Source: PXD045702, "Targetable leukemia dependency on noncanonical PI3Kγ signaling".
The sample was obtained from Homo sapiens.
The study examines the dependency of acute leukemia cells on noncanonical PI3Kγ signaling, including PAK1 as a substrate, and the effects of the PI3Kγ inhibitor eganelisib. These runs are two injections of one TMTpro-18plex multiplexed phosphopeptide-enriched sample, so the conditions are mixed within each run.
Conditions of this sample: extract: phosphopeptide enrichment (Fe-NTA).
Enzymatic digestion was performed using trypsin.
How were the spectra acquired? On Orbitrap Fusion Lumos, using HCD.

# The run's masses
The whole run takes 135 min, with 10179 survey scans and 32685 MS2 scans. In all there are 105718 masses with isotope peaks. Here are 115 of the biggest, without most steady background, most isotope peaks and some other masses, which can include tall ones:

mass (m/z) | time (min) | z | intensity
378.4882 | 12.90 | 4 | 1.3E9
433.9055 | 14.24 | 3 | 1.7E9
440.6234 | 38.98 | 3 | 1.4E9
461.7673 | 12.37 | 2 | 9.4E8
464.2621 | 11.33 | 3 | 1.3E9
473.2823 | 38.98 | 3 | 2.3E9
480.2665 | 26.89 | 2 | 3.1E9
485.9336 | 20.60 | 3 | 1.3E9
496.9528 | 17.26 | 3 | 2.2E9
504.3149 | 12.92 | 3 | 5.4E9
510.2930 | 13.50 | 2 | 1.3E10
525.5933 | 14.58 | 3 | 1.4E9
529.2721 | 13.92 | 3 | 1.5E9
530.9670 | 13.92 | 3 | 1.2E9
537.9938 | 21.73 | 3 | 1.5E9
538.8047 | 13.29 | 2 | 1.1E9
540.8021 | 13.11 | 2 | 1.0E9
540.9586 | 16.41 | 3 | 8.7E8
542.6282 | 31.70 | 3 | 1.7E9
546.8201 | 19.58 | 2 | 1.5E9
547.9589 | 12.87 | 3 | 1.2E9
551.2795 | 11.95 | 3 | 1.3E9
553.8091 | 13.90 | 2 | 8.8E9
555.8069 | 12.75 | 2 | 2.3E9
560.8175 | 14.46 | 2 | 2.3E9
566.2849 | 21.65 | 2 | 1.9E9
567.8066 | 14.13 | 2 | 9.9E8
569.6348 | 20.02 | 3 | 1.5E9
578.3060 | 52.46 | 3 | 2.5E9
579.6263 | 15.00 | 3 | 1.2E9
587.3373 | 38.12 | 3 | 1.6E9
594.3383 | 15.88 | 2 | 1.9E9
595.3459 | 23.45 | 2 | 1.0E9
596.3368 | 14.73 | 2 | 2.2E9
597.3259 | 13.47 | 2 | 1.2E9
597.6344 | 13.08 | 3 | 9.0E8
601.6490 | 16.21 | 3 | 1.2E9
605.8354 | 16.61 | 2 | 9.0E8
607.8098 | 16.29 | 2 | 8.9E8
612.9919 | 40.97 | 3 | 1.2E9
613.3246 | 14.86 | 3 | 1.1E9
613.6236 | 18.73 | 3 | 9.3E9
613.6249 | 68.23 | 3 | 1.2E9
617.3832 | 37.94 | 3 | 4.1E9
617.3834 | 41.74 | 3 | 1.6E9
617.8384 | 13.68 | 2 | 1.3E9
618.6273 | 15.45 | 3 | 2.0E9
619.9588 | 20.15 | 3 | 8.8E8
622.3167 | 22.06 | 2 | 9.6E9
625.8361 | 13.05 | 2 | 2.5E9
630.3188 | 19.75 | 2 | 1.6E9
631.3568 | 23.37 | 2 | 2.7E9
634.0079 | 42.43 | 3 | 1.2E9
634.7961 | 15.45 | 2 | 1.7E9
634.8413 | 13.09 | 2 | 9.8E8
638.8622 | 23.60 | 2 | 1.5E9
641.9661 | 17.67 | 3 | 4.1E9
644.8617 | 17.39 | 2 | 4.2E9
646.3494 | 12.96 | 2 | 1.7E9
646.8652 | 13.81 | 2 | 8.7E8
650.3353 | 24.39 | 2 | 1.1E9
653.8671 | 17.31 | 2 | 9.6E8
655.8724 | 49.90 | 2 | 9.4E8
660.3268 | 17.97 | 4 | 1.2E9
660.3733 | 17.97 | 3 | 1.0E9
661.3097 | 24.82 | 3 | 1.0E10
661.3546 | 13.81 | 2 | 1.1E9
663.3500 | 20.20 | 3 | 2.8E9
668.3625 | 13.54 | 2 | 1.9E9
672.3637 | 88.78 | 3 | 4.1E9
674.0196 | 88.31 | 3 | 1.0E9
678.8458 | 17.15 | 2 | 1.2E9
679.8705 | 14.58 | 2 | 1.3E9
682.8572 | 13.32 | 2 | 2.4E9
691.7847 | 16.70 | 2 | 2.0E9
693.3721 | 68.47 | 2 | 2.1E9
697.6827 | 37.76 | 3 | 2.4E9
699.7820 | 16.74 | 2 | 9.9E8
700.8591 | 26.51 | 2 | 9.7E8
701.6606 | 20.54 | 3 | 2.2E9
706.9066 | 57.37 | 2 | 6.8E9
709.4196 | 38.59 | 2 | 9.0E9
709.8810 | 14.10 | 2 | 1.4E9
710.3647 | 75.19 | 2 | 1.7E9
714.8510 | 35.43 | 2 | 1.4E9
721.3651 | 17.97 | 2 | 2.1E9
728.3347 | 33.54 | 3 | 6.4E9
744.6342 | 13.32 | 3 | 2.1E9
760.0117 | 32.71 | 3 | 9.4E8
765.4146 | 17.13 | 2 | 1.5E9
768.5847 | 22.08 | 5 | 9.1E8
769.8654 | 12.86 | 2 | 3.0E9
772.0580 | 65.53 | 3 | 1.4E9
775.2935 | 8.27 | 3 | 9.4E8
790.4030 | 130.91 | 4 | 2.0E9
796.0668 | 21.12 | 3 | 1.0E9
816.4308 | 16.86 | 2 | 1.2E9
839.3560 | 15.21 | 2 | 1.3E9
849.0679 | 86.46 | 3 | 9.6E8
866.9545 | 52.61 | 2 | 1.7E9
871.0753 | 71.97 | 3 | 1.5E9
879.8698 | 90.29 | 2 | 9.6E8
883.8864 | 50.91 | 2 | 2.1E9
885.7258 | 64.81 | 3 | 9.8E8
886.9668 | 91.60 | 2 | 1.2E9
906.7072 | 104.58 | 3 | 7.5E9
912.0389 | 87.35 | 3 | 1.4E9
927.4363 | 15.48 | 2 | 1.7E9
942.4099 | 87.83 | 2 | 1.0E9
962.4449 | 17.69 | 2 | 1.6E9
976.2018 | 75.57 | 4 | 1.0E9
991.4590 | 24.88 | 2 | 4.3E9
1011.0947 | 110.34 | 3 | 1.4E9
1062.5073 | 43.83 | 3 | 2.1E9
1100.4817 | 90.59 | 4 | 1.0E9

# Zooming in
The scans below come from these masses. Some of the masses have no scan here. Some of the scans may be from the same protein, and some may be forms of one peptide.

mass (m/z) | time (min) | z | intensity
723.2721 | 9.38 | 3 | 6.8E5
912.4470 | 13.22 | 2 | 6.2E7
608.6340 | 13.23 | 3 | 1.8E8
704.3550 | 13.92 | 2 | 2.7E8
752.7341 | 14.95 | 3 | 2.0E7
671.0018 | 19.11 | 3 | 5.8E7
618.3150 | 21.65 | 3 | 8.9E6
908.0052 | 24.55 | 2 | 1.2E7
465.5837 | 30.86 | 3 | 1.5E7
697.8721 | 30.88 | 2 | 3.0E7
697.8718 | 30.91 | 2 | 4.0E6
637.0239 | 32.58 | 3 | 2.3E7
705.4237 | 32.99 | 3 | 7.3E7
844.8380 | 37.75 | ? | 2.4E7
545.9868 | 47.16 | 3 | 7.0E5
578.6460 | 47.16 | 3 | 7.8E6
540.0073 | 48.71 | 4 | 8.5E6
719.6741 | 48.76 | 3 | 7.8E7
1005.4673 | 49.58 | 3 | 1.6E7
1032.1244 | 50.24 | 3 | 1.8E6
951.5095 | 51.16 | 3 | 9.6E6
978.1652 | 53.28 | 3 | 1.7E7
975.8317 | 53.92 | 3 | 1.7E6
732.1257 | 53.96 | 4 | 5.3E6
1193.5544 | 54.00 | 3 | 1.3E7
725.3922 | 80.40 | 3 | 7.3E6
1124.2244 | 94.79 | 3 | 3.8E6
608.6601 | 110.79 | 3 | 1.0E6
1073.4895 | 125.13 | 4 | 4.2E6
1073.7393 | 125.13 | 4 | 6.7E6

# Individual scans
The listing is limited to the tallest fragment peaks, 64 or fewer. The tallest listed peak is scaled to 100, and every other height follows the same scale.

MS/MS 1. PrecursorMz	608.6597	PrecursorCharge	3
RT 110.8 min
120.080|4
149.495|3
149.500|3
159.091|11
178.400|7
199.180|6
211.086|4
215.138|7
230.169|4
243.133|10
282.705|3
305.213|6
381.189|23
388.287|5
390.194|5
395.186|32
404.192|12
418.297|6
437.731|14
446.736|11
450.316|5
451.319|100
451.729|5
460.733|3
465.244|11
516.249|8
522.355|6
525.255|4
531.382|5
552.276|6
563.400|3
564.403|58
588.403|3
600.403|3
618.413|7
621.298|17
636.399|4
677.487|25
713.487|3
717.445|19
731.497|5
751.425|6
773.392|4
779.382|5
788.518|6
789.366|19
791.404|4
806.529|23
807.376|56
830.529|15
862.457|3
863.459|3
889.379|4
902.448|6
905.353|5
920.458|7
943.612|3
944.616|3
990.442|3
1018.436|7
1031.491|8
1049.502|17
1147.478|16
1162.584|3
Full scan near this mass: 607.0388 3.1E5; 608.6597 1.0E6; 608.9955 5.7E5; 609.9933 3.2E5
Fragment ions:
mz,ion
451.32,y1 +K[TMTpro]
564.40,y2 +I
282.71,y2(2+)
677.49,y3 +L
806.53,y4 +E
465.24,b1 +[TMTpro]-C[Carbamidomethyl]
552.28,b2 +S
905.35,b4 +S[Phospho]W
1018.44,b5 +I
1147.48,b6 +E
788.52,y4-18
621.30,b3-98
807.38,b4-98
920.46,b5-98
1049.50,b6-98
1162.58,b7-98
990.44,a5
215.14,IE-28 internal
243.13,IE internal
159.09,imm(W)
305.21,cleaved tag
Suggested sequence: [TMTpro]-C[Carbamidomethyl]SS[Phospho]WIELIK[TMTpro] (98%)

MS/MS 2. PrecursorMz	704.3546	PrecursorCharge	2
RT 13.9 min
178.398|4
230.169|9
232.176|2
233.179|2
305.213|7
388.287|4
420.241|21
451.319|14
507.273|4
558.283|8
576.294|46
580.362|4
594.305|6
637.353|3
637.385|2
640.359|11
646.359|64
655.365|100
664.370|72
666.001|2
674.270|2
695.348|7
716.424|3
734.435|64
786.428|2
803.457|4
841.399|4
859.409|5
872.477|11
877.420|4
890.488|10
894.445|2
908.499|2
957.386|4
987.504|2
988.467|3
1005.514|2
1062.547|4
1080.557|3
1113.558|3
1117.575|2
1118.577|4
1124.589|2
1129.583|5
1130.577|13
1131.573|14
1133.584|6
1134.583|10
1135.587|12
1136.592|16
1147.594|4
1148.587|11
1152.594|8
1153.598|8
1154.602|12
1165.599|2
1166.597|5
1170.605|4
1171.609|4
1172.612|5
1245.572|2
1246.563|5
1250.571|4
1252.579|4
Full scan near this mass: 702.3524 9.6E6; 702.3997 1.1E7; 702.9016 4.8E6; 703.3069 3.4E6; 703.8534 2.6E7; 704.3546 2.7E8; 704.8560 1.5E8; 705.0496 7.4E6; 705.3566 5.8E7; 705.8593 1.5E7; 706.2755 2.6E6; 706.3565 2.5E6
Fragment ions:
mz,ion
451.32,y1 +K[TMTpro]
580.36,y2 +E
637.39,y3 +G
734.44,y4 +P
988.47,y6 +SS[Phospho]
420.24,b1 +[TMTpro]-D
507.27,b2 +S
674.27,b3 +S[Phospho]
957.39,b6 +PGE
716.42,y4-18
803.46,y5-98
890.49,y6-98
576.29,b3-98
859.41,b6-98
655.37,precursor-98(2+)
695.35,precursor-18(2+)
305.21,cleaved tag
Suggested sequence: [TMTpro]-DSS[Phospho]PGEK[TMTpro] (99%)

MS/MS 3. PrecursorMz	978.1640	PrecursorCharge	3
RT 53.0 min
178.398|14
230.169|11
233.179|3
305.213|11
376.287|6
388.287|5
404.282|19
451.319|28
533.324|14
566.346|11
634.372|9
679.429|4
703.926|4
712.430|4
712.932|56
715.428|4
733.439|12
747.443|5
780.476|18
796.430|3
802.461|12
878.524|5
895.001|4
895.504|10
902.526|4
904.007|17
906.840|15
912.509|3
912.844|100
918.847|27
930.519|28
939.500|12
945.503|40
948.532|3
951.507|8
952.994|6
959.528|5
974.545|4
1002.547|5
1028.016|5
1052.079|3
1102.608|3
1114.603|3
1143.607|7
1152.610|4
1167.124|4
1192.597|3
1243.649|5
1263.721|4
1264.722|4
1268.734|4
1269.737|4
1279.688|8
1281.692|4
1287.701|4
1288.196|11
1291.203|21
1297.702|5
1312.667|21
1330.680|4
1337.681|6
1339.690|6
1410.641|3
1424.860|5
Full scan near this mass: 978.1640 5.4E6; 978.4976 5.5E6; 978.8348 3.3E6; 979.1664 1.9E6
Fragment ions:
mz,ion
451.32,y1 +K[TMTpro]
566.35,y2 +D
679.43,y3 +I
780.48,y4 +T
895.50,y5 +D
1424.86,y7 +PK[TMTpro]
712.93,y7(2+)
796.43,y8(2+) +S[Phospho]
952.99,y11(2+) +PSE
404.28,b1 +[TMTpro]-V
533.32,b2 +E
634.37,b3 +T
733.44,b4 +V
703.93,y7-18(2+)
747.44,y8-98(2+)
904.01,y11-98(2+)
715.43,b4-18
802.46,b5-98
930.52,b6-98
1114.60,b8-98
1243.65,b9-98
1410.64,b10-98
1028.02,b13-98(2+)
1192.60,b16-98(2+)
376.29,a1
945.50,precursor-98(3+)
974.55,PK[TMTpro]DTID internal
305.21,cleaved tag
Suggested sequence: [TMTpro]-VETVS[Phospho]QPSES[Phospho]PK[TMTpro]DTIDK[TMTpro] (95%)

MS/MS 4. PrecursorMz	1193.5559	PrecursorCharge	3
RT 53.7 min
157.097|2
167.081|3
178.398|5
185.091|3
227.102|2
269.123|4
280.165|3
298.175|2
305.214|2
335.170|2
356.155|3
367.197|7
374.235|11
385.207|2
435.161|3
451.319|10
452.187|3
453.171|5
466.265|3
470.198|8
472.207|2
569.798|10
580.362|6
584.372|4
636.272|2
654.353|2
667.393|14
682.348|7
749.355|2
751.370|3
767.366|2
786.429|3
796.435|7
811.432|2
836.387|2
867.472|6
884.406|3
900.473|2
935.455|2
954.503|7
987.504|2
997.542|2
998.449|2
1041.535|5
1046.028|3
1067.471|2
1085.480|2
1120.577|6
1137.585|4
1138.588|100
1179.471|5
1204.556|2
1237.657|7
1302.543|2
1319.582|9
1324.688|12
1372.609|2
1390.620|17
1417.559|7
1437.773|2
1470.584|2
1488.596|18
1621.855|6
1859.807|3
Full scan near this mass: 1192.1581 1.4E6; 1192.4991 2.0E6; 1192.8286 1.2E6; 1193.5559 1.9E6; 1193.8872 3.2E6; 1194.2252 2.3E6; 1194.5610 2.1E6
Fragment ions:
mz,ion
451.32,y1 +K[TMTpro]
580.36,y2 +E
667.39,y3 +S
796.44,y4 +E
867.47,y5 +A
954.50,y6 +S
1041.54,y7 +S
1138.59,y8 +P
569.80,y8(2+)
1237.66,y9 +V
1324.69,y10 +S
1437.77,y11 +L
1621.86,y13 +PS
811.43,y13(2+)
1046.03,y18(2+)
472.21,b1 +[TMTpro]-S[Phospho]
682.35,b3 +PI
884.41,b5 +SD
998.45,b6 +N
1085.48,b7 +S
1302.54,b9 +GC[Carbamidomethyl]
1417.56,b10 +D
1488.60,b11 +A
1120.58,y8-18
584.37,b3-98
751.37,b4-18
786.43,b5-98
900.47,b6-98
987.50,b7-98
1067.47,b7-18
1204.56,b9-98
1319.58,b10-98
1390.62,b11-98
1470.58,b11-18
1859.81,b16-98
654.35,a3
157.10,PS-28 internal
167.08,PS-18 internal
185.09,PS internal
269.12,PGN internal
280.17,PIS-18 internal
298.18,PIS internal
356.16,PGNS internal
385.21,PSLS internal
470.20,PGNSN internal
305.21,cleaved tag
Suggested sequence: [TMTpro]-S[Phospho]PISDNSGC[Carbamidomethyl]DAPGNSNPSLSVPSSAESEK[TMTpro] (99%)

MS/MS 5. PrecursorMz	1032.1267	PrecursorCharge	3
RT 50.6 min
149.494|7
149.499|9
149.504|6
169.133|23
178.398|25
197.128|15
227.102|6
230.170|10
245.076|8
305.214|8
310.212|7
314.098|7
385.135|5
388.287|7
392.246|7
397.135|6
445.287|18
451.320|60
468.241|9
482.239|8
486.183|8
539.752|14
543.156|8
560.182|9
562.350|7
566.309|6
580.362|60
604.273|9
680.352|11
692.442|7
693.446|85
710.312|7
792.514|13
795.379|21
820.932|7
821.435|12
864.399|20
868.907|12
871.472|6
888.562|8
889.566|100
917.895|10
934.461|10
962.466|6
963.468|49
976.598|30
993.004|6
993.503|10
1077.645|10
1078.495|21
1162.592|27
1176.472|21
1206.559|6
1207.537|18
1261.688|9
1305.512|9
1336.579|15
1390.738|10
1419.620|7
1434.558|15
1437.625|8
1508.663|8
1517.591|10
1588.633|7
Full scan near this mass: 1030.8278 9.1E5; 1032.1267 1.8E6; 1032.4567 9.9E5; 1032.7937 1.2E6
Fragment ions:
mz,ion
451.32,y1 +K[TMTpro]
580.36,y2 +E
693.45,y3 +L
792.51,y4 +V
889.57,y5 +P
445.29,y5(2+)
976.60,y6 +S
1077.65,y7 +T
392.25,b1 +[TMTpro]-S
566.31,b3 +SS
680.35,b4 +N
795.38,b5 +D
1176.47,b8 +S[Phospho]VD
1305.51,b9 +E
1434.56,b10 +E
562.35,y2-18
1261.69,y9-98
1390.74,y10-98
864.40,b6-98
963.47,b7-98
1078.50,b8-98
1207.54,b9-98
1336.58,b10-98
1437.63,b11-98
1517.59,b11-18
1508.66,b12-98
1588.63,b12-18
169.13,PV-28 internal
197.13,PV internal
245.08,DE internal
310.21,PVL internal
305.21,cleaved tag
Suggested sequence: [TMTpro]-SSSNDS[Phospho]VDEETAES[Phospho]DTSPVLEK[TMTpro] (98%)

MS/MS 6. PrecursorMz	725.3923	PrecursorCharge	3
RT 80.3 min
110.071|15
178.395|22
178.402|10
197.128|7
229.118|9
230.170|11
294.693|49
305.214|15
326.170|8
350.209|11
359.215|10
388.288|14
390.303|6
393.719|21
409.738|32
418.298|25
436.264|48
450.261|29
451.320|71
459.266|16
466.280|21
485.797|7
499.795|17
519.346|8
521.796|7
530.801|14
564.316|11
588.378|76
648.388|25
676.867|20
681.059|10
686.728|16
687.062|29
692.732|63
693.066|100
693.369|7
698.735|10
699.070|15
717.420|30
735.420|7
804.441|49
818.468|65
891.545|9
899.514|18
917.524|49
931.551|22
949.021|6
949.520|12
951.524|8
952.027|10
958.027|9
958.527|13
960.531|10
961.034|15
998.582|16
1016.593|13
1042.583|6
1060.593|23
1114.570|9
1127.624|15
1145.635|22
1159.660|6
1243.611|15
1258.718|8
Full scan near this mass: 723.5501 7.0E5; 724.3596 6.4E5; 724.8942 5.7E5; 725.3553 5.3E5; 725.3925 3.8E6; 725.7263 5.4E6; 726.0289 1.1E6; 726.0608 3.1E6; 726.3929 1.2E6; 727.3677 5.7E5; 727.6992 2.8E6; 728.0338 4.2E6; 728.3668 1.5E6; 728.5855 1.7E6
Fragment ions:
mz,ion
451.32,y1 +K[TMTpro]
588.38,y2 +H
294.69,y2(2+)
717.42,y3 +E
359.22,y3(2+)
818.47,y4 +T
409.74,y4(2+)
931.55,y5 +I
466.28,y5(2+)
1060.59,y6 +E
530.80,y6(2+)
1159.66,y7 +V
418.30,b1 +[TMTpro]-I
519.35,b2 +T
648.39,b3 +E
735.42,b4 +S
1114.57,b7 +S[Phospho]LV
1243.61,b8 +E
350.21,y3-18(2+)
1042.58,y6-18
521.80,y6-18(2+)
804.44,b5-98
917.52,b6-98
1016.59,b7-98
1145.64,b8-98
1258.72,b9-98
390.30,a1
692.73,precursor-98(3+)
229.12,VE internal
110.07,imm(H)
305.21,cleaved tag
693.07,precursor-98(3+) isotope
Suggested sequence: [TMTpro]-ITESS[Phospho]LVEITEHK[TMTpro] (98%)

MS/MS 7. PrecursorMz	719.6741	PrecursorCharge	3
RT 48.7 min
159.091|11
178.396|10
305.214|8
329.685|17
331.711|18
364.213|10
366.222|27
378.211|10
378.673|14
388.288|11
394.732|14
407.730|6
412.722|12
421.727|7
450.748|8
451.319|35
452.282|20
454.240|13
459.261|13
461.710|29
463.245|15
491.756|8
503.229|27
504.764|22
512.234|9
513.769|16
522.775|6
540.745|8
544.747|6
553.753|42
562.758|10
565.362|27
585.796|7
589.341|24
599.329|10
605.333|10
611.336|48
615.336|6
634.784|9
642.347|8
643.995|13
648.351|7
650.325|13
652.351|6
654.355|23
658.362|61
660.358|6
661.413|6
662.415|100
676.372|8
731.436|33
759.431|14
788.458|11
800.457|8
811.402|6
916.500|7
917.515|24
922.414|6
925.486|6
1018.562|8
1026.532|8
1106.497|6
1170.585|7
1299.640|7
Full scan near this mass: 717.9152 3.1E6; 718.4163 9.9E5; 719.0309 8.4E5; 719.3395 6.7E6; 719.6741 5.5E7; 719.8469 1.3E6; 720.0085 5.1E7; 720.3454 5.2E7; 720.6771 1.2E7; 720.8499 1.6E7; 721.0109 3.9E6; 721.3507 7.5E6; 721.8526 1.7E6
Fragment ions:
mz,ion
451.32,y1 +K[TMTpro]
565.36,y2 +N
662.42,y3 +P
331.71,y3(2+)
452.28,b1 +[TMTpro]-F
589.34,b2 +H
378.67,b3(2+) +S[Phospho]
731.44,y4-98
811.40,y4-18
366.22,y4-98(2+)
917.52,y5-98
459.26,y5-98(2+)
1018.56,y6-98
652.35,y9-98(2+)
658.36,b3-98
329.69,b3-98(2+)
378.21,b4-98(2+)
922.41,b5-18
421.73,b5-98(2+)
461.71,b5-18(2+)
512.23,b6-18(2+)
522.78,b7-98(2+)
562.76,b7-18(2+)
159.09,imm(W)
305.21,cleaved tag
Suggested sequence: [TMTpro]-FHS[Phospho]PSTTWS[Phospho]PNK[TMTpro] (99%)

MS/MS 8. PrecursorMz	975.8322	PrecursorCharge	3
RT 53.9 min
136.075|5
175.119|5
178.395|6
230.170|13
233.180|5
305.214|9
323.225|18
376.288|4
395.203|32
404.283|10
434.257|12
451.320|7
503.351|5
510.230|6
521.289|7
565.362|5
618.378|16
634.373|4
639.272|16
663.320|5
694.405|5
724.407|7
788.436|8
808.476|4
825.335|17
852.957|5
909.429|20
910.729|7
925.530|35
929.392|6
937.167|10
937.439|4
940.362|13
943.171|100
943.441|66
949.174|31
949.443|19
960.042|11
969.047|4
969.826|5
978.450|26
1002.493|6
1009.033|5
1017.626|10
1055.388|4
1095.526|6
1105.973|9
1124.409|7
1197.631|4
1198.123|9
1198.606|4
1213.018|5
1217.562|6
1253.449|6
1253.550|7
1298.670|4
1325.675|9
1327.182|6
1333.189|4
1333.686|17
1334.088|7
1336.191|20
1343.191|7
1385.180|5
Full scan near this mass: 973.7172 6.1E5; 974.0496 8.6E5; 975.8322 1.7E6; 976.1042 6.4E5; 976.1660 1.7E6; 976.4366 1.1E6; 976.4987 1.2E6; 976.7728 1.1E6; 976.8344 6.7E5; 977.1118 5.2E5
Fragment ions:
mz,ion
451.32,y1 +K[TMTpro]
565.36,y2 +N
694.41,y3 +E
1017.63,y6 +PLL
808.48,y11(2+)
925.53,y13(2+) +PH
1009.03,y14(2+) +S[Phospho]
434.26,b1 +[TMTpro]-E
521.29,b2 +S
634.37,b3 +L
909.43,b5 +C[Carbamidomethyl]D
960.04,y14-98(2+)
1197.63,y18-98(2+)
978.45,b6-98
943.17,precursor-98(3+)
969.83,precursor-18(3+)
305.21,cleaved tag
1198.12,y18-98(2+) isotope
Suggested sequence: [TMTpro]-ESLC[Carbamidomethyl]DS[Phospho]PHQNLSRPLLENK[TMTpro] (99%)

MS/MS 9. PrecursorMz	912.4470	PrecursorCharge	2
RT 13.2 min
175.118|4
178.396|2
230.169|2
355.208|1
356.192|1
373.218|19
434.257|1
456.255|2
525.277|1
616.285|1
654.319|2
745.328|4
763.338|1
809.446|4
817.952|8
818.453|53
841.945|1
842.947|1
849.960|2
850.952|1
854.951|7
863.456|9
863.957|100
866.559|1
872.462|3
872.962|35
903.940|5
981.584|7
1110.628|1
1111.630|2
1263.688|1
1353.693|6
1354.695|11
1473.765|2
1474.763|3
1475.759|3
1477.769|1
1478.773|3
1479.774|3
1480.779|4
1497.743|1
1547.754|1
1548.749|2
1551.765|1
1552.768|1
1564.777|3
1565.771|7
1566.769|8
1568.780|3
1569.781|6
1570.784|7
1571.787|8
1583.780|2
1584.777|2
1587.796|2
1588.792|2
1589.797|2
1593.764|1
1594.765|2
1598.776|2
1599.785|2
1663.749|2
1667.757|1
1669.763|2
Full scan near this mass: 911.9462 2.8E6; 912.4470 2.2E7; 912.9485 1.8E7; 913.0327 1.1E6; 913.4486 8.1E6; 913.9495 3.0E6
Fragment ions:
mz,ion
175.12,y1 +R
373.22,y3 +PT
434.26,b1 +[TMTpro]-E
866.56,b2 +K[TMTpro]
981.58,b3 +D
1110.63,b4 +E
355.21,y3-18
356.19,y3-17
456.26,y4-98
616.29,y5-98
745.33,y6-98
1353.69,b6-98
863.46,precursor-98(2+)
903.94,precursor-17(2+)
Suggested sequence: [TMTpro]-EK[TMTpro]DEC[Carbamidomethyl]T[Phospho]PTR (99%)

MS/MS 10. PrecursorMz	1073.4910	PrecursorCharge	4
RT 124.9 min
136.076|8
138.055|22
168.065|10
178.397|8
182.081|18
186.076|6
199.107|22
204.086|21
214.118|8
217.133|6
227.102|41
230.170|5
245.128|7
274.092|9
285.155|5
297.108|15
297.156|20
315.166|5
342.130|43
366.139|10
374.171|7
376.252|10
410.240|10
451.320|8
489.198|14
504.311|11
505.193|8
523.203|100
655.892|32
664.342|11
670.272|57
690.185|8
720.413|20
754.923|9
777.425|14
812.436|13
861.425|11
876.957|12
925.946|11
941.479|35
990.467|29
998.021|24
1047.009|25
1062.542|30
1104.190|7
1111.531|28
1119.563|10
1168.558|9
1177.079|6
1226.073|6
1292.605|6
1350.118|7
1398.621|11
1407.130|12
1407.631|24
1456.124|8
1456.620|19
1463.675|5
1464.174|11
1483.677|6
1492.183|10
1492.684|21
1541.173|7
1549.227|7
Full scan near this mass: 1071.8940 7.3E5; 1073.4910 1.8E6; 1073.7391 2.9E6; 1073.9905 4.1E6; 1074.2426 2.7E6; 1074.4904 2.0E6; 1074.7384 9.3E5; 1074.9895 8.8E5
Fragment ions:
mz,ion
182.08,y1 +Y
297.11,y2 +D
523.20,y4 +PE
670.27,y5 +F
376.25,b1 +[TMTpro]-A
504.31,b2 +Q
664.34,b3 +C[Carbamidomethyl]
777.43,b4 +I
655.89,b6(2+) +TK[TMTpro]
720.41,b7(2+) +E
861.43,b9(2+) +S[Phospho]D
925.95,b10(2+) +E
990.47,b11(2+) +E
1047.01,b12(2+) +L
1111.53,b13(2+) +E
1168.56,b14(2+) +N
1226.07,b15(2+) +D
1456.12,b19(2+)
1541.17,b21(2+) +LG
505.19,y4-18
754.92,b8-98(2+)
812.44,b9-98(2+)
876.96,b10-98(2+)
941.48,b11-98(2+)
998.02,b12-98(2+)
1062.54,b13-98(2+)
1119.56,b14-98(2+)
1177.08,b15-98(2+)
1407.13,b19-98(2+)
1463.68,b20-98(2+)
1492.18,b21-98(2+)
199.11,PE-28 internal
214.12,NV internal
217.13,FP-28 internal
227.10,PE internal
245.13,FP internal
285.16,GIN internal
297.16,NVT-18 internal
315.17,NVT internal
342.13,PED internal
374.17,FPE internal
489.20,FPED internal
136.08,imm(Y)
1407.63,b19-98(2+) isotope
1456.62,b19(2+) isotope
1464.17,b20-98(2+) isotope
1492.68,b21-98(2+) isotope
Suggested sequence: [TMTpro]-AQC[Carbamidomethyl]ITK[TMTpro]ES[Phospho]DEELENDDDDDLGINVTIFPEDY (95%)

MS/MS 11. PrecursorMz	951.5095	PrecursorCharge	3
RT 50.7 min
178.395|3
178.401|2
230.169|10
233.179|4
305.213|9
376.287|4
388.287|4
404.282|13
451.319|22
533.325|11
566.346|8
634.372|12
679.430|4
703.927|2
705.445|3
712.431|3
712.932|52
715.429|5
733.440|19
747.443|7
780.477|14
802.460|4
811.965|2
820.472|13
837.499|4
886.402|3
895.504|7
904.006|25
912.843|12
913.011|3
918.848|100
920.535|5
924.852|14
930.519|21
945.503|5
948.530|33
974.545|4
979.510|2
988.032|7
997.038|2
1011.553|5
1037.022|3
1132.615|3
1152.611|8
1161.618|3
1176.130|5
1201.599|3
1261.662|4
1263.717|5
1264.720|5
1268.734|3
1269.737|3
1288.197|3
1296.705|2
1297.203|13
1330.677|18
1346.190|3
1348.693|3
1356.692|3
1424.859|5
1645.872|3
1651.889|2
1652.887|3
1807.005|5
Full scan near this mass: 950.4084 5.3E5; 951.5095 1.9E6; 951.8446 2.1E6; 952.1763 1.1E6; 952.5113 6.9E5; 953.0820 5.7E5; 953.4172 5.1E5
Compared with scan 3, this peptide measures about 79.96 Da lighter. The peaks in common include that scan's b4, y1, y2, y3, y4, y5, y7 and y7(2+).
Fragment ions:
mz,ion
451.32,y1 +K[TMTpro]
566.35,y2 +D
679.43,y3 +I
780.48,y4 +T
895.50,y5 +D
1424.86,y7 +PK[TMTpro]
712.93,y7(2+)
404.28,b1 +[TMTpro]-V
533.33,b2 +E
634.37,b3 +T
733.44,b4 +V
820.47,b5 +S
948.53,b6 +Q
1132.62,b8 +PS
1261.66,b9 +E
979.51,b12(2+) +S[Phospho]PK[TMTpro]
1037.02,b13(2+) +D
1201.60,b16(2+) +TID
703.93,y7-18(2+)
747.44,y8-98(2+)
811.97,y9-98(2+)
1807.01,y11-98
904.01,y11-98(2+)
1011.55,y13-98(2+)
1176.13,y16-98(2+)
715.43,b4-18
802.46,b5-18
930.52,b6-18
1330.68,b10-98
988.03,b13-98(2+)
1152.61,b16-98(2+)
376.29,a1
705.45,a4
920.54,a6
918.85,precursor-98(3+)
945.50,precursor-18(3+)
974.55,PK[TMTpro]DTID internal
305.21,cleaved tag
Suggested sequence: [TMTpro]-VETVSQPSES[Phospho]PK[TMTpro]DTIDK[TMTpro] (99%)

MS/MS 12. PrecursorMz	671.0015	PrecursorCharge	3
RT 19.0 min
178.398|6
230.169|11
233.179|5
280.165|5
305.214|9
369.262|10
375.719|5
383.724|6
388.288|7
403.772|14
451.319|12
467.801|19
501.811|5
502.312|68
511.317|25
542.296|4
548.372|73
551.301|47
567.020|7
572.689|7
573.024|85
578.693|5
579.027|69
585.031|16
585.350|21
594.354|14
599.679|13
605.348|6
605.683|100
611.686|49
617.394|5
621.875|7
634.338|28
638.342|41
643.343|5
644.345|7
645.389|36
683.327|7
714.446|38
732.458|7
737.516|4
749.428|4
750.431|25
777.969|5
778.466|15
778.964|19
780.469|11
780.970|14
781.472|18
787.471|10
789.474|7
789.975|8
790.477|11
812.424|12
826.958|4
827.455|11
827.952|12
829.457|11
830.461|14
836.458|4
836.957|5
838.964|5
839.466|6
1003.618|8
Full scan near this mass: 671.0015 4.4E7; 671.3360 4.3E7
Fragment ions:
mz,ion
451.32,y1 +K[TMTpro]
548.37,y2 +P
812.42,y4 +PS[Phospho]
737.52,b1 +[TMTpro]-K[TMTpro]
369.26,b1(2+)
617.39,y3-98
714.45,y4-98
403.77,b2-98(2+)
467.80,b3-98(2+)
551.30,b4-98(2+)
683.33,b6-98(2+)
638.34,precursor-98(3+)
305.21,cleaved tag
Suggested sequence: [TMTpro]-K[TMTpro]S[Phospho]QS[Phospho]PS[Phospho]PK[TMTpro] (99%)

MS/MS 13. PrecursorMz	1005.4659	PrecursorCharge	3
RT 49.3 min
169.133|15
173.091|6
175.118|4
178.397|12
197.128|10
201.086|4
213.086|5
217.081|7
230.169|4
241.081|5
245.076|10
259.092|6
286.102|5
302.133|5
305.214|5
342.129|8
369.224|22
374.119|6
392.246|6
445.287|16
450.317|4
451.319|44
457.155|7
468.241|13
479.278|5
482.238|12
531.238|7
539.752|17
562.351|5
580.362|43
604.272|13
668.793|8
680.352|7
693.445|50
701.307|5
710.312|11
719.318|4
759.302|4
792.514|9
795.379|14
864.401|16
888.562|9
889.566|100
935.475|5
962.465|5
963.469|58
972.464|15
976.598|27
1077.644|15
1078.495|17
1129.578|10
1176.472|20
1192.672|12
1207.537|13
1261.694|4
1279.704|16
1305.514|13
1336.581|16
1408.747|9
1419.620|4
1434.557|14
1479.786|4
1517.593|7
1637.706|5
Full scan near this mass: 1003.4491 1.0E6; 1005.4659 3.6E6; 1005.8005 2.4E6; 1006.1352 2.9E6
Relative to scan 5, the neutral mass is about 79.98 Da lighter. Shared peaks include scan 5's y1, y2, y3, y4, y5, y5(2+), y6 and y7.
Fragment ions:
mz,ion
451.32,y1 +K[TMTpro]
580.36,y2 +E
693.45,y3 +L
792.51,y4 +V
889.57,y5 +P
445.29,y5(2+)
976.60,y6 +S
1077.64,y7 +T
1192.67,y8 +D
1279.70,y9 +S
1408.75,y10 +E
1479.79,y11 +A
392.25,b1 +[TMTpro]-S
479.28,b2 +S
680.35,b4 +SN
795.38,b5 +D
1176.47,b8 +S[Phospho]VD
1305.51,b9 +E
1434.56,b10 +E
562.35,y2-18
1261.69,y9-18
864.40,b6-98
963.47,b7-98
1078.50,b8-98
1207.54,b9-98
1336.58,b10-98
1517.59,b11-18
1637.71,b13-98
169.13,PV-28 internal
173.09,TA internal
197.13,PV internal
201.09,AE internal
217.08,ES internal
241.08,EE-18 internal
245.08,DE internal
259.09,EE internal
302.13,ETA internal
374.12,DEE internal
305.21,cleaved tag
Suggested sequence: [TMTpro]-SSSNDS[Phospho]VDEETAESDTSPVLEK[TMTpro] (99%)

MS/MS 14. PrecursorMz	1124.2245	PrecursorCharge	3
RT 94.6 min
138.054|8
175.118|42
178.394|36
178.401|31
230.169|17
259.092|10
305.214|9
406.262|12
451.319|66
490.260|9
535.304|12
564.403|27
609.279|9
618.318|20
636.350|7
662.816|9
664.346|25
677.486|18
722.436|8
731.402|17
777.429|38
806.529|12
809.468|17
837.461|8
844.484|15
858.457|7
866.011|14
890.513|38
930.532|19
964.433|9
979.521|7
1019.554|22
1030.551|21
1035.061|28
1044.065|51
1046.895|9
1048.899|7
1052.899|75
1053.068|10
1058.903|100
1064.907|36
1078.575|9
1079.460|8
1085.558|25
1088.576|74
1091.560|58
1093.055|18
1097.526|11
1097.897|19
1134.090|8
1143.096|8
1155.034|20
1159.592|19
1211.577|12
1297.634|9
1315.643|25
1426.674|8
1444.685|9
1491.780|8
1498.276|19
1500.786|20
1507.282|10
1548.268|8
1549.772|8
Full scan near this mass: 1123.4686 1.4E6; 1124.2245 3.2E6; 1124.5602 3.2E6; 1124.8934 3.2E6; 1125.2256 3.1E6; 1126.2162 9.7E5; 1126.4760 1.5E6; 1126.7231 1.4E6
Fragment ions:
mz,ion
175.12,y1 +R
490.26,y4 +TVD
618.32,y5 +Q
731.40,y6 +I
844.48,y7 +I
1030.55,y9 +GE
1159.59,y10 +E
1093.06,y16(2+)
406.26,b1 +[TMTpro]-T
535.30,b2 +E
664.35,b3 +E
777.43,b4 +L
890.51,b5 +I
1019.55,b6 +E
858.46,b9(2+) +S[Phospho]PK[TMTpro]
979.52,b11(2+) +LE
1315.64,y12-98
1444.69,y13-98
1044.07,y16-98(2+)
1088.58,b7-98
809.47,b9-98(2+)
866.01,b10-98(2+)
930.53,b11-98(2+)
1097.53,b13-18(2+)
1549.77,b22-98(2+)
636.35,a3
1091.56,precursor-98(3+)
259.09,EE internal
305.21,cleaved tag
Suggested sequence: [TMTpro]-TEELIES[Phospho]PK[TMTpro]LESS[Phospho]EGEIIQTVDR (75%); [TMTpro]-TEELIES[Phospho]PK[TMTpro]LES[Phospho]SEGEIIQTVDR (25%)
Localization is not certain.

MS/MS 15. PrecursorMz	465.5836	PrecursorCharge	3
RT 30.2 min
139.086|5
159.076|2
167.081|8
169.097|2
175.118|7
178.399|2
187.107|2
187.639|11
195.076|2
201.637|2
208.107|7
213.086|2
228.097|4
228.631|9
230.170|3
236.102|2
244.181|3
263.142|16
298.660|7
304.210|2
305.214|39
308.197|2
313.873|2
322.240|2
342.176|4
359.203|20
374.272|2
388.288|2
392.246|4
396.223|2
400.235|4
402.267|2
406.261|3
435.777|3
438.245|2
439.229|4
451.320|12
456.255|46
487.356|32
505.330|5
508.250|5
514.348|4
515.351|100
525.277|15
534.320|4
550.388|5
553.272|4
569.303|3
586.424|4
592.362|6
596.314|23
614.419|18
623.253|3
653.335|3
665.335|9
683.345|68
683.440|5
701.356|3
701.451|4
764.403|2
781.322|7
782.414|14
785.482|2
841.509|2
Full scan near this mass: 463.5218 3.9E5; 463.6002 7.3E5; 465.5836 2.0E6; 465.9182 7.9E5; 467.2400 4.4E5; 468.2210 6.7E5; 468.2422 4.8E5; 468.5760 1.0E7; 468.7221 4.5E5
Fragment ions:
mz,ion
175.12,y1 +R
359.20,y3 +PS
456.26,y4 +P
228.63,y4(2+)
623.25,y5 +S[Phospho]
781.32,y7 +SA
402.27,b1 +[TMTpro]-P
515.35,b2 +I
614.42,b3 +V
701.45,b4 +S
342.18,y3-17
438.25,y4-18
439.23,y4-17
525.28,y5-98
263.14,y5-98(2+)
596.31,y6-98
298.66,y6-98(2+)
683.35,y7-98
782.41,y8-98
683.44,b4-18
841.51,b6-98
374.27,a1
487.36,a2
586.42,a3
159.08,SA internal
169.10,VS-18 internal
187.11,VS internal
305.21,cleaved tag
Suggested sequence: [TMTpro]-PIVSAS[Phospho]PPSR (99%)

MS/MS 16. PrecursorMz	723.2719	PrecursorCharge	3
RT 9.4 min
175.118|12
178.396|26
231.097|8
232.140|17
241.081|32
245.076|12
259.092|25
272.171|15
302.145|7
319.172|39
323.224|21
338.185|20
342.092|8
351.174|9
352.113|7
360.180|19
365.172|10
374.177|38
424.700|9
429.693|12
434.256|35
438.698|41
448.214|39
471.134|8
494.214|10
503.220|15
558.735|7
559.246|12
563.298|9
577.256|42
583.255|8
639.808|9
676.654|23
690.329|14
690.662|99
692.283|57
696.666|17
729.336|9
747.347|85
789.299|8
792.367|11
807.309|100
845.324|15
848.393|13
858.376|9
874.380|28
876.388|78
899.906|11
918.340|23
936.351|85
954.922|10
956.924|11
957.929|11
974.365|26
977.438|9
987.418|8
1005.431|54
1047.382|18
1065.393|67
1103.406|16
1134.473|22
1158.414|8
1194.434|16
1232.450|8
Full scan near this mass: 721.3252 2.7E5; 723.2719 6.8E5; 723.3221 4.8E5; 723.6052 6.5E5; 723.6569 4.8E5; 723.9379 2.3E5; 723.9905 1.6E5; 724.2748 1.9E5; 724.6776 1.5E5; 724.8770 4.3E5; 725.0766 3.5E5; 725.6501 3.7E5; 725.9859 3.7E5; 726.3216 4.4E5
Fragment ions:
mz,ion
175.12,y1 +R
232.14,y2 +G
319.17,y3 +S
448.21,y4 +E
577.26,y5 +E
692.28,y6 +D
807.31,y7 +D
936.35,y8 +E
1065.39,y9 +E
1194.43,y10 +E
434.26,b1 +[TMTpro]-E
563.30,b2 +E
845.32,b4 +S[Phospho]D
974.37,b5 +E
1103.41,b6 +E
1232.45,b7 +E
302.15,y3-17
559.25,y5-18
789.30,y7-18
918.34,y8-18
1047.38,y9-18
747.35,b4-98
876.39,b5-98
1005.43,b6-98
1134.47,b7-98
231.10,EE-28 internal
241.08,EE-18 internal
245.08,DE internal
259.09,EE internal
Suggested sequence: [TMTpro]-EES[Phospho]DEEEEDDEESGR (99%)

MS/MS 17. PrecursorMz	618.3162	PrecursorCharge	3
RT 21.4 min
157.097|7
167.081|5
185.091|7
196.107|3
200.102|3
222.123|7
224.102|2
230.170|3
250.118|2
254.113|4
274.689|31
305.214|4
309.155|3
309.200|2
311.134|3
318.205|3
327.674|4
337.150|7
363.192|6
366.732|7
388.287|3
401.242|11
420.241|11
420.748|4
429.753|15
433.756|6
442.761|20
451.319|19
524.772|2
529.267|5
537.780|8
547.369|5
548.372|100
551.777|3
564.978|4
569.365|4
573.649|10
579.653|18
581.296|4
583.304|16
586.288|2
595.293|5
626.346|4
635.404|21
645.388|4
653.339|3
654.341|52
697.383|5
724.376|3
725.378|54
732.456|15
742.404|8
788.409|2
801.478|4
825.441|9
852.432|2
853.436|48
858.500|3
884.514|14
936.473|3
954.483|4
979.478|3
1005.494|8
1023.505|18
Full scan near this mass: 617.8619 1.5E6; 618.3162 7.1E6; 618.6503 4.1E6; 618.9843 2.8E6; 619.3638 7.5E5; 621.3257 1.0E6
Fragment ions:
mz,ion
451.32,y1 +K[TMTpro]
548.37,y2 +P
274.69,y2(2+)
635.40,y3 +S
318.21,y3(2+)
732.46,y4 +P
366.73,y4(2+)
420.24,b1 +[TMTpro]-D
583.30,b2 +Y
654.34,b3 +A
725.38,b4 +A
853.44,b5 +Q
954.48,b6 +T
309.20,y3-18(2+)
801.48,y5-98
401.24,y5-98(2+)
936.47,b6-18
1023.51,b7-98
626.35,a3
697.38,a4
825.44,a5
157.10,PS-28 internal
167.08,PS-18 internal
185.09,PS internal
200.10,AQ internal
305.21,cleaved tag
Suggested sequence: [TMTpro]-DYAAQTS[Phospho]PSPK[TMTpro] (99%)

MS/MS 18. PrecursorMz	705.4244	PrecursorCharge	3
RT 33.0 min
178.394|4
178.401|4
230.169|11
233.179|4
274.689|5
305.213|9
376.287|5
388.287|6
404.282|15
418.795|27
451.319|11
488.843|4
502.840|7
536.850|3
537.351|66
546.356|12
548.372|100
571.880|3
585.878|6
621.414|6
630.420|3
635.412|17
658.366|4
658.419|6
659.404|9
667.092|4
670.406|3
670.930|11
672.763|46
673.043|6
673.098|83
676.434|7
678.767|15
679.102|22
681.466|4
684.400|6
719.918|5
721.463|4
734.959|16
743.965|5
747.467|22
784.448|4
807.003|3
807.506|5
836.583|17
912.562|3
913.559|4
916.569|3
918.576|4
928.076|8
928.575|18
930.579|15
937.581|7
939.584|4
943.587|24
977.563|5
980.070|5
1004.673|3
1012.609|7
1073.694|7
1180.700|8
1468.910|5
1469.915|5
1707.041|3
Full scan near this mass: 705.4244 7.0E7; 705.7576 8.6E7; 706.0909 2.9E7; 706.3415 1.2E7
Fragment ions:
mz,ion
451.32,y1 +K[TMTpro]
548.37,y2 +P
274.69,y2(2+)
676.43,y3 +Q
747.47,y4 +A
943.59,y6 +PV
404.28,b1 +[TMTpro]-V
836.58,b2 +K[TMTpro]
418.80,b2(2+)
1004.67,b4 +PA
502.84,b4(2+)
684.40,b7(2+) +S[Phospho]PV
719.92,b8(2+) +A
658.42,y3-18
659.40,y3-17
1012.61,y7-98
1180.70,y9-98
807.00,y10-98(2+)
1073.69,b5-98
537.35,b5-98(2+)
585.88,b6-98(2+)
635.41,b7-98(2+)
670.93,b8-98(2+)
1468.91,b9-98
734.96,b9-98(2+)
376.29,a1
672.76,precursor-98(3+)
305.21,cleaved tag
673.10,precursor-98(3+) isotope
807.51,y10-98(2+) isotope
1469.92,b9-98 isotope
Suggested sequence: [TMTpro]-VK[TMTpro]PAS[Phospho]PVAQPK[TMTpro] (99%)

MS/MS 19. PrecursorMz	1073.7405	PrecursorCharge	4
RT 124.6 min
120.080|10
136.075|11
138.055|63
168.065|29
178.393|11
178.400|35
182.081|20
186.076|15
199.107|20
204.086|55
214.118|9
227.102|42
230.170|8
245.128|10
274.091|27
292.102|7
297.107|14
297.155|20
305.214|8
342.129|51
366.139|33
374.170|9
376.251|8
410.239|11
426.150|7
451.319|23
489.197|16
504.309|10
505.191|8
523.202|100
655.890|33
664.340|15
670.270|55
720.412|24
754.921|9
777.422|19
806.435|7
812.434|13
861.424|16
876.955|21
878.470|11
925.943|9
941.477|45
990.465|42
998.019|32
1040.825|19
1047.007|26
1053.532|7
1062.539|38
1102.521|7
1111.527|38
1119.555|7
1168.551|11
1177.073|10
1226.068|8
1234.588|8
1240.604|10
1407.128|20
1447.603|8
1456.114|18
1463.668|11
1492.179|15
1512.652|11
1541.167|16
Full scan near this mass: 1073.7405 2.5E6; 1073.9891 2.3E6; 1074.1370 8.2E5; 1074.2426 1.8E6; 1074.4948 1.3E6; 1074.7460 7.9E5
Fragment ions:
mz,ion
182.08,y1 +Y
297.11,y2 +D
426.15,y3 +E
523.20,y4 +P
670.27,y5 +F
376.25,b1 +[TMTpro]-A
504.31,b2 +Q
664.34,b3 +C[Carbamidomethyl]
777.42,b4 +I
878.47,b5 +T
655.89,b6(2+) +K[TMTpro]
720.41,b7(2+) +E
861.42,b9(2+) +S[Phospho]D
925.94,b10(2+) +E
990.47,b11(2+) +E
1047.01,b12(2+) +L
1111.53,b13(2+) +E
1168.55,b14(2+) +N
1226.07,b15(2+) +D
1456.11,b19(2+)
1512.65,b20(2+) +L
1541.17,b21(2+) +G
505.19,y4-18
754.92,b8-98(2+)
812.43,b9-98(2+)
876.96,b10-98(2+)
941.48,b11-98(2+)
998.02,b12-98(2+)
1062.54,b13-98(2+)
1102.52,b13-18(2+)
1119.56,b14-98(2+)
1177.07,b15-98(2+)
1234.59,b16-98(2+)
1407.13,b19-98(2+)
1447.60,b19-17(2+)
1463.67,b20-98(2+)
1492.18,b21-98(2+)
199.11,PE-28 internal
214.12,NV internal
227.10,PE internal
245.13,FP internal
342.13,PED internal
374.17,FPE internal
489.20,FPED internal
120.08,imm(F)
136.08,imm(Y)
305.21,cleaved tag
Suggested sequence: [TMTpro]-AQC[Carbamidomethyl]ITK[TMTpro]ES[Phospho]DEELENDDDDDLGINVTIFPEDY picked at isotope +1 (95%)

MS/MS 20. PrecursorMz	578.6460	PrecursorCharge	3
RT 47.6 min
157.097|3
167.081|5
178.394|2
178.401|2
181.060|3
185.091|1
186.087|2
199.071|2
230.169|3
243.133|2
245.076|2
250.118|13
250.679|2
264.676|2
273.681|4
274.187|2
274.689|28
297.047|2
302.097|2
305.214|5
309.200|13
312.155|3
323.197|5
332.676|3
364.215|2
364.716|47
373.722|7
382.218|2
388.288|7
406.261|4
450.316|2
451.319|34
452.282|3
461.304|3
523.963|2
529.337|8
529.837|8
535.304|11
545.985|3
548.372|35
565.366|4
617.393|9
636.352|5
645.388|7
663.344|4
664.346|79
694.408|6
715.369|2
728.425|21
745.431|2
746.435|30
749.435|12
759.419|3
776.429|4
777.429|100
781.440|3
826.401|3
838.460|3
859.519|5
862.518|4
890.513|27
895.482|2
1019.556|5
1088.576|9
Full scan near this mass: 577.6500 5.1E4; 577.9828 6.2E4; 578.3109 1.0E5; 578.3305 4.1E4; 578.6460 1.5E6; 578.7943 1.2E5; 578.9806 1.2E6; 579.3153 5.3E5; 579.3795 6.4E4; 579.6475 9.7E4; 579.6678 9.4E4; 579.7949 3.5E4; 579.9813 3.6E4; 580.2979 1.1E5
Fragment ions:
mz,ion
451.32,y1 +K[TMTpro]
548.37,y2 +P
274.69,y2(2+)
715.37,y3 +S[Phospho]
406.26,b1 +[TMTpro]-T
535.30,b2 +E
664.35,b3 +E
777.43,b4 +L
890.51,b5 +I
1019.56,b6 +E
617.39,y3-98
309.20,y3-98(2+)
746.44,y4-98
826.40,y4-18
373.72,y4-98(2+)
859.52,y5-98
759.42,b4-18
1088.58,b7-98
636.35,a3
749.44,a4
862.52,a5
545.99,precursor-98(3+)
243.13,EL internal
297.05,ES[Phospho] internal
305.21,cleaved tag
Suggested sequence: [TMTpro]-TEELIES[Phospho]PK[TMTpro] (99%)

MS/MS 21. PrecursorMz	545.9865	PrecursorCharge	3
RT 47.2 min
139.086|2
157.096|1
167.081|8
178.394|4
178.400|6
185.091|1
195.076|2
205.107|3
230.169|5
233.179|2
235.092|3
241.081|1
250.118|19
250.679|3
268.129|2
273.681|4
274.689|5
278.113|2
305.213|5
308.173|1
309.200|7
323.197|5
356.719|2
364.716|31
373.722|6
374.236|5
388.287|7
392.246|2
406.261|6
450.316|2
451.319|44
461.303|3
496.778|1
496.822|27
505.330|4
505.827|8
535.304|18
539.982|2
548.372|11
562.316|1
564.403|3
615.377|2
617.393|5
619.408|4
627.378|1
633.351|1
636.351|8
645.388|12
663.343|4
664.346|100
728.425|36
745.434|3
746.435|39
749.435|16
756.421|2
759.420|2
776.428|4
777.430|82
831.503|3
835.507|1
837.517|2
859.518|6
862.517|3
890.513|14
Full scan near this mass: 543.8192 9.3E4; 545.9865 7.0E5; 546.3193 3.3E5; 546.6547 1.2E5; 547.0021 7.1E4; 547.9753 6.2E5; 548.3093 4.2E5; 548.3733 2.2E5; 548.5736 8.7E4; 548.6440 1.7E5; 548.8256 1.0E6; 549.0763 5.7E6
Against scan 20, this peptide measures about 97.98 Da lighter. The peaks in common include scan 20's b1, b2, b3, b4, b5, y1, y2 and y2(2+). Moved by the same mass: scan 20's y3 to 617.39.
Fragment ions:
mz,ion
451.32,y1 +K[TMTpro]
548.37,y2 +P
274.69,y2(2+)
617.39,y3 +S[Dehydrated]
309.20,y3(2+)
746.44,y4 +E
373.72,y4(2+)
859.52,y5 +I
406.26,b1 +[TMTpro]-T
535.30,b2 +E
664.35,b3 +E
777.43,b4 +L
890.51,b5 +I
728.43,y4-18
364.72,y4-18(2+)
759.42,b4-18
636.35,a3
749.44,a4
862.52,a5
539.98,precursor-18(3+)
139.09,S[Dehydrated]P-28 internal
167.08,S[Dehydrated]P internal
305.21,cleaved tag
Suggested sequence: [TMTpro]-TEELIES[Dehydrated]PK[TMTpro] (90%)

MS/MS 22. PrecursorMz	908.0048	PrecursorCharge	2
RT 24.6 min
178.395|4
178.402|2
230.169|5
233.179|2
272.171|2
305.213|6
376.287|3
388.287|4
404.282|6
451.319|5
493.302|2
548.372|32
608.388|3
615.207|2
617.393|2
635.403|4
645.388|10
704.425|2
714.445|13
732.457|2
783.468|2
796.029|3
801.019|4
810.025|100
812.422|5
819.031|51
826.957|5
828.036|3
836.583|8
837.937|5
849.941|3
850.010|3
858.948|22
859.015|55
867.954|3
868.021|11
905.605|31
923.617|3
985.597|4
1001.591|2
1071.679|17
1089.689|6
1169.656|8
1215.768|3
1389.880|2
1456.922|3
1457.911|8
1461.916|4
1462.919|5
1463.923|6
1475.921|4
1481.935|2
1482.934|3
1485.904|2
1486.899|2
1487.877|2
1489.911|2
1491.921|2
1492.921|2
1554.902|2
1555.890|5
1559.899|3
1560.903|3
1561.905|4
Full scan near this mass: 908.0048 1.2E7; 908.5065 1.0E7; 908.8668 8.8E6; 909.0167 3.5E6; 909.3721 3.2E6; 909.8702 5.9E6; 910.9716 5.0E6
Fragment ions:
mz,ion
451.32,y1 +K[TMTpro]
548.37,y2 +P
812.42,y4 +PS[Phospho]
404.28,b1 +[TMTpro]-V
836.58,b2 +K[TMTpro]
617.39,y3-98
714.45,y4-98
905.61,b3-98
1169.66,b5-98
376.29,a1
859.02,precursor-98(2+)
305.21,cleaved tag
Suggested sequence: [TMTpro]-VK[TMTpro]S[Phospho]PS[Phospho]PK[TMTpro] (99%)

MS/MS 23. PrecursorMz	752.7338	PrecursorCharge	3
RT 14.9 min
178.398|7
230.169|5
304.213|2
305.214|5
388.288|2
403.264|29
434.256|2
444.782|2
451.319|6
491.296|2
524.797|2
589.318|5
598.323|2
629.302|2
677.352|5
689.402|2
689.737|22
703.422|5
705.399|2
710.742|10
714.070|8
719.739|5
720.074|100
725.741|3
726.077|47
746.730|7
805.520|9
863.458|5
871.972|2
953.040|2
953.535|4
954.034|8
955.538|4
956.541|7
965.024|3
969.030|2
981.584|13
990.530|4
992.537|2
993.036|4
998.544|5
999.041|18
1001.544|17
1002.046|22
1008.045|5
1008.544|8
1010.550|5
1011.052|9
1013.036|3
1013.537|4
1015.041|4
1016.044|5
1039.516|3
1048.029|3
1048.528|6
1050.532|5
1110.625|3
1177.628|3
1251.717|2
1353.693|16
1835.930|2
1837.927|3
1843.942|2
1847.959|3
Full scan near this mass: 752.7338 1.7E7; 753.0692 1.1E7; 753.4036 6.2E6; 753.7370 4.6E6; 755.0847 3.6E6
Against scan 9, the neutral mass is about 432.30 Da heavier. The peaks in common include that scan's b1, b3 and b4. Shifted by that mass: that scan's y3 to 805.52 (y4 here).
Fragment ions:
mz,ion
451.32,y1 +K[TMTpro]
304.21,y2(2+) +R
805.52,y4 +PT
403.26,y4(2+)
434.26,b1 +[TMTpro]-E
981.58,b3 +K[TMTpro]D
491.30,b3(2+)
1110.63,b4 +E
444.78,y5-98(2+)
524.80,y6-98(2+)
1177.63,y7-98
589.32,y7-98(2+)
629.30,y7-18(2+)
1353.69,b6-98
677.35,b6-98(2+)
720.07,precursor-98(3+)
746.73,precursor-18(3+)
305.21,cleaved tag
Suggested sequence: [TMTpro]-EK[TMTpro]DEC[Carbamidomethyl]T[Phospho]PTRK[TMTpro] (99%)

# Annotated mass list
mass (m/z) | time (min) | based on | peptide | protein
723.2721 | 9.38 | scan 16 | [TMTpro]-EES[Phospho]DEEEEDDEESGR | RBM33
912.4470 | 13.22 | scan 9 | [TMTpro]-EK[TMTpro]DEC[Carbamidomethyl]T[Phospho]PTR | U2SURP
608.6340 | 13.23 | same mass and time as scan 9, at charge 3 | [TMTpro]-EK[TMTpro]DEC[Carbamidomethyl]T[Phospho]PTR | U2SURP
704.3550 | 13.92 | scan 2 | [TMTpro]-DSS[Phospho]PGEK[TMTpro] | SCAF11
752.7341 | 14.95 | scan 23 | [TMTpro]-EK[TMTpro]DEC[Carbamidomethyl]T[Phospho]PTRK[TMTpro] | U2SURP
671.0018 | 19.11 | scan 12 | [TMTpro]-K[TMTpro]S[Phospho]QS[Phospho]PS[Phospho]PK[TMTpro] | SCAF11
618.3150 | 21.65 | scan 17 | [TMTpro]-DYAAQTS[Phospho]PSPK[TMTpro] | ATP5F1B
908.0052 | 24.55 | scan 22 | [TMTpro]-VK[TMTpro]S[Phospho]PS[Phospho]PK[TMTpro] | U2SURP
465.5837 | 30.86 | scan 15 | [TMTpro]-PIVSAS[Phospho]PPSR | RBM33
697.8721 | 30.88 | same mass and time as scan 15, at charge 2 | [TMTpro]-PIVSAS[Phospho]PPSR | RBM33
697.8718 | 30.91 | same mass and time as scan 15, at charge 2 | [TMTpro]-PIVSAS[Phospho]PPSR | RBM33
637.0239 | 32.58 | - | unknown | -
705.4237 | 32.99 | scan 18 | [TMTpro]-VK[TMTpro]PAS[Phospho]PVAQPK[TMTpro] | RBM33
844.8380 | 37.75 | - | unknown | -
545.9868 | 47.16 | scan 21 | [TMTpro]-TEELIES[Dehydrated]PK[TMTpro] | SCAF11
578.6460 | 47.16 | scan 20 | [TMTpro]-TEELIES[Phospho]PK[TMTpro] | SCAF11
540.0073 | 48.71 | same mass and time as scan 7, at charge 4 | [TMTpro]-FHS[Phospho]PSTTWS[Phospho]PNK[TMTpro] | SCAF11
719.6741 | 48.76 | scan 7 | [TMTpro]-FHS[Phospho]PSTTWS[Phospho]PNK[TMTpro] | SCAF11
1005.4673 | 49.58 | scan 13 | [TMTpro]-SSSNDS[Phospho]VDEETAESDTSPVLEK[TMTpro] | SCAF11
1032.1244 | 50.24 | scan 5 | [TMTpro]-SSSNDS[Phospho]VDEETAES[Phospho]DTSPVLEK[TMTpro] | SCAF11
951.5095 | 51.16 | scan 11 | [TMTpro]-VETVSQPSES[Phospho]PK[TMTpro]DTIDK[TMTpro] | SCAF11
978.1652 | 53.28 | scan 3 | [TMTpro]-VETVS[Phospho]QPSES[Phospho]PK[TMTpro]DTIDK[TMTpro] | SCAF11
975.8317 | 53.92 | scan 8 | [TMTpro]-ESLC[Carbamidomethyl]DS[Phospho]PHQNLSRPLLENK[TMTpro] | U2SURP
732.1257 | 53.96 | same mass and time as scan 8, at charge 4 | [TMTpro]-ESLC[Carbamidomethyl]DS[Phospho]PHQNLSRPLLENK[TMTpro] | U2SURP
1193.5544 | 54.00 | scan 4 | [TMTpro]-S[Phospho]PISDNSGC[Carbamidomethyl]DAPGNSNPSLSVPSSAESEK[TMTpro] | SCAF11
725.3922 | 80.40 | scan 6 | [TMTpro]-ITESS[Phospho]LVEITEHK[TMTpro] | SCAF11
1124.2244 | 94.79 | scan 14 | [TMTpro]-TEELIES[Phospho]PK[TMTpro]LESS[Phospho]EGEIIQTVDR (site uncertain) | SCAF11
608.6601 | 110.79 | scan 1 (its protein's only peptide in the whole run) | [TMTpro]-C[Carbamidomethyl]SS[Phospho]WIELIK[TMTpro] | C2CD5 (or a close relative) (rests on one peptide)
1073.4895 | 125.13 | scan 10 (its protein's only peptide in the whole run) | [TMTpro]-AQC[Carbamidomethyl]ITK[TMTpro]ES[Phospho]DEELENDDDDDLGINVTIFPEDY | TYW3 (rests on one peptide)
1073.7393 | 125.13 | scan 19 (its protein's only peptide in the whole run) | [TMTpro]-AQC[Carbamidomethyl]ITK[TMTpro]ES[Phospho]DEELENDDDDDLGINVTIFPEDY picked at isotope +1 | TYW3 (rests on one peptide)

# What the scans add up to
- Scans 2, 3, 4, 5, 6, 7, 11, 12, 13, 14, 20 and 21: 9 peptides of Protein SCAF11 (SCAF11, Q99590). These scans cover residues 338-366, 400-421, 584-596, 602-624, 767-783, 794-805, 829-836 and 900-906 of its 1463 residues.
- Scans 8, 9, 22 and 23: 4 peptides of U2 snRNP-associated SURP motif-containing protein (U2SURP, O15042). These scans cover residues 62-80, 914-923 and 944-950 of its 1029 residues.
- Scans 15, 16 and 18: 3 peptides of RNA-binding protein 33 (RBM33, Q96EV2). These scans cover residues 203-217, 736-745 and 761-771 of its 1170 residues.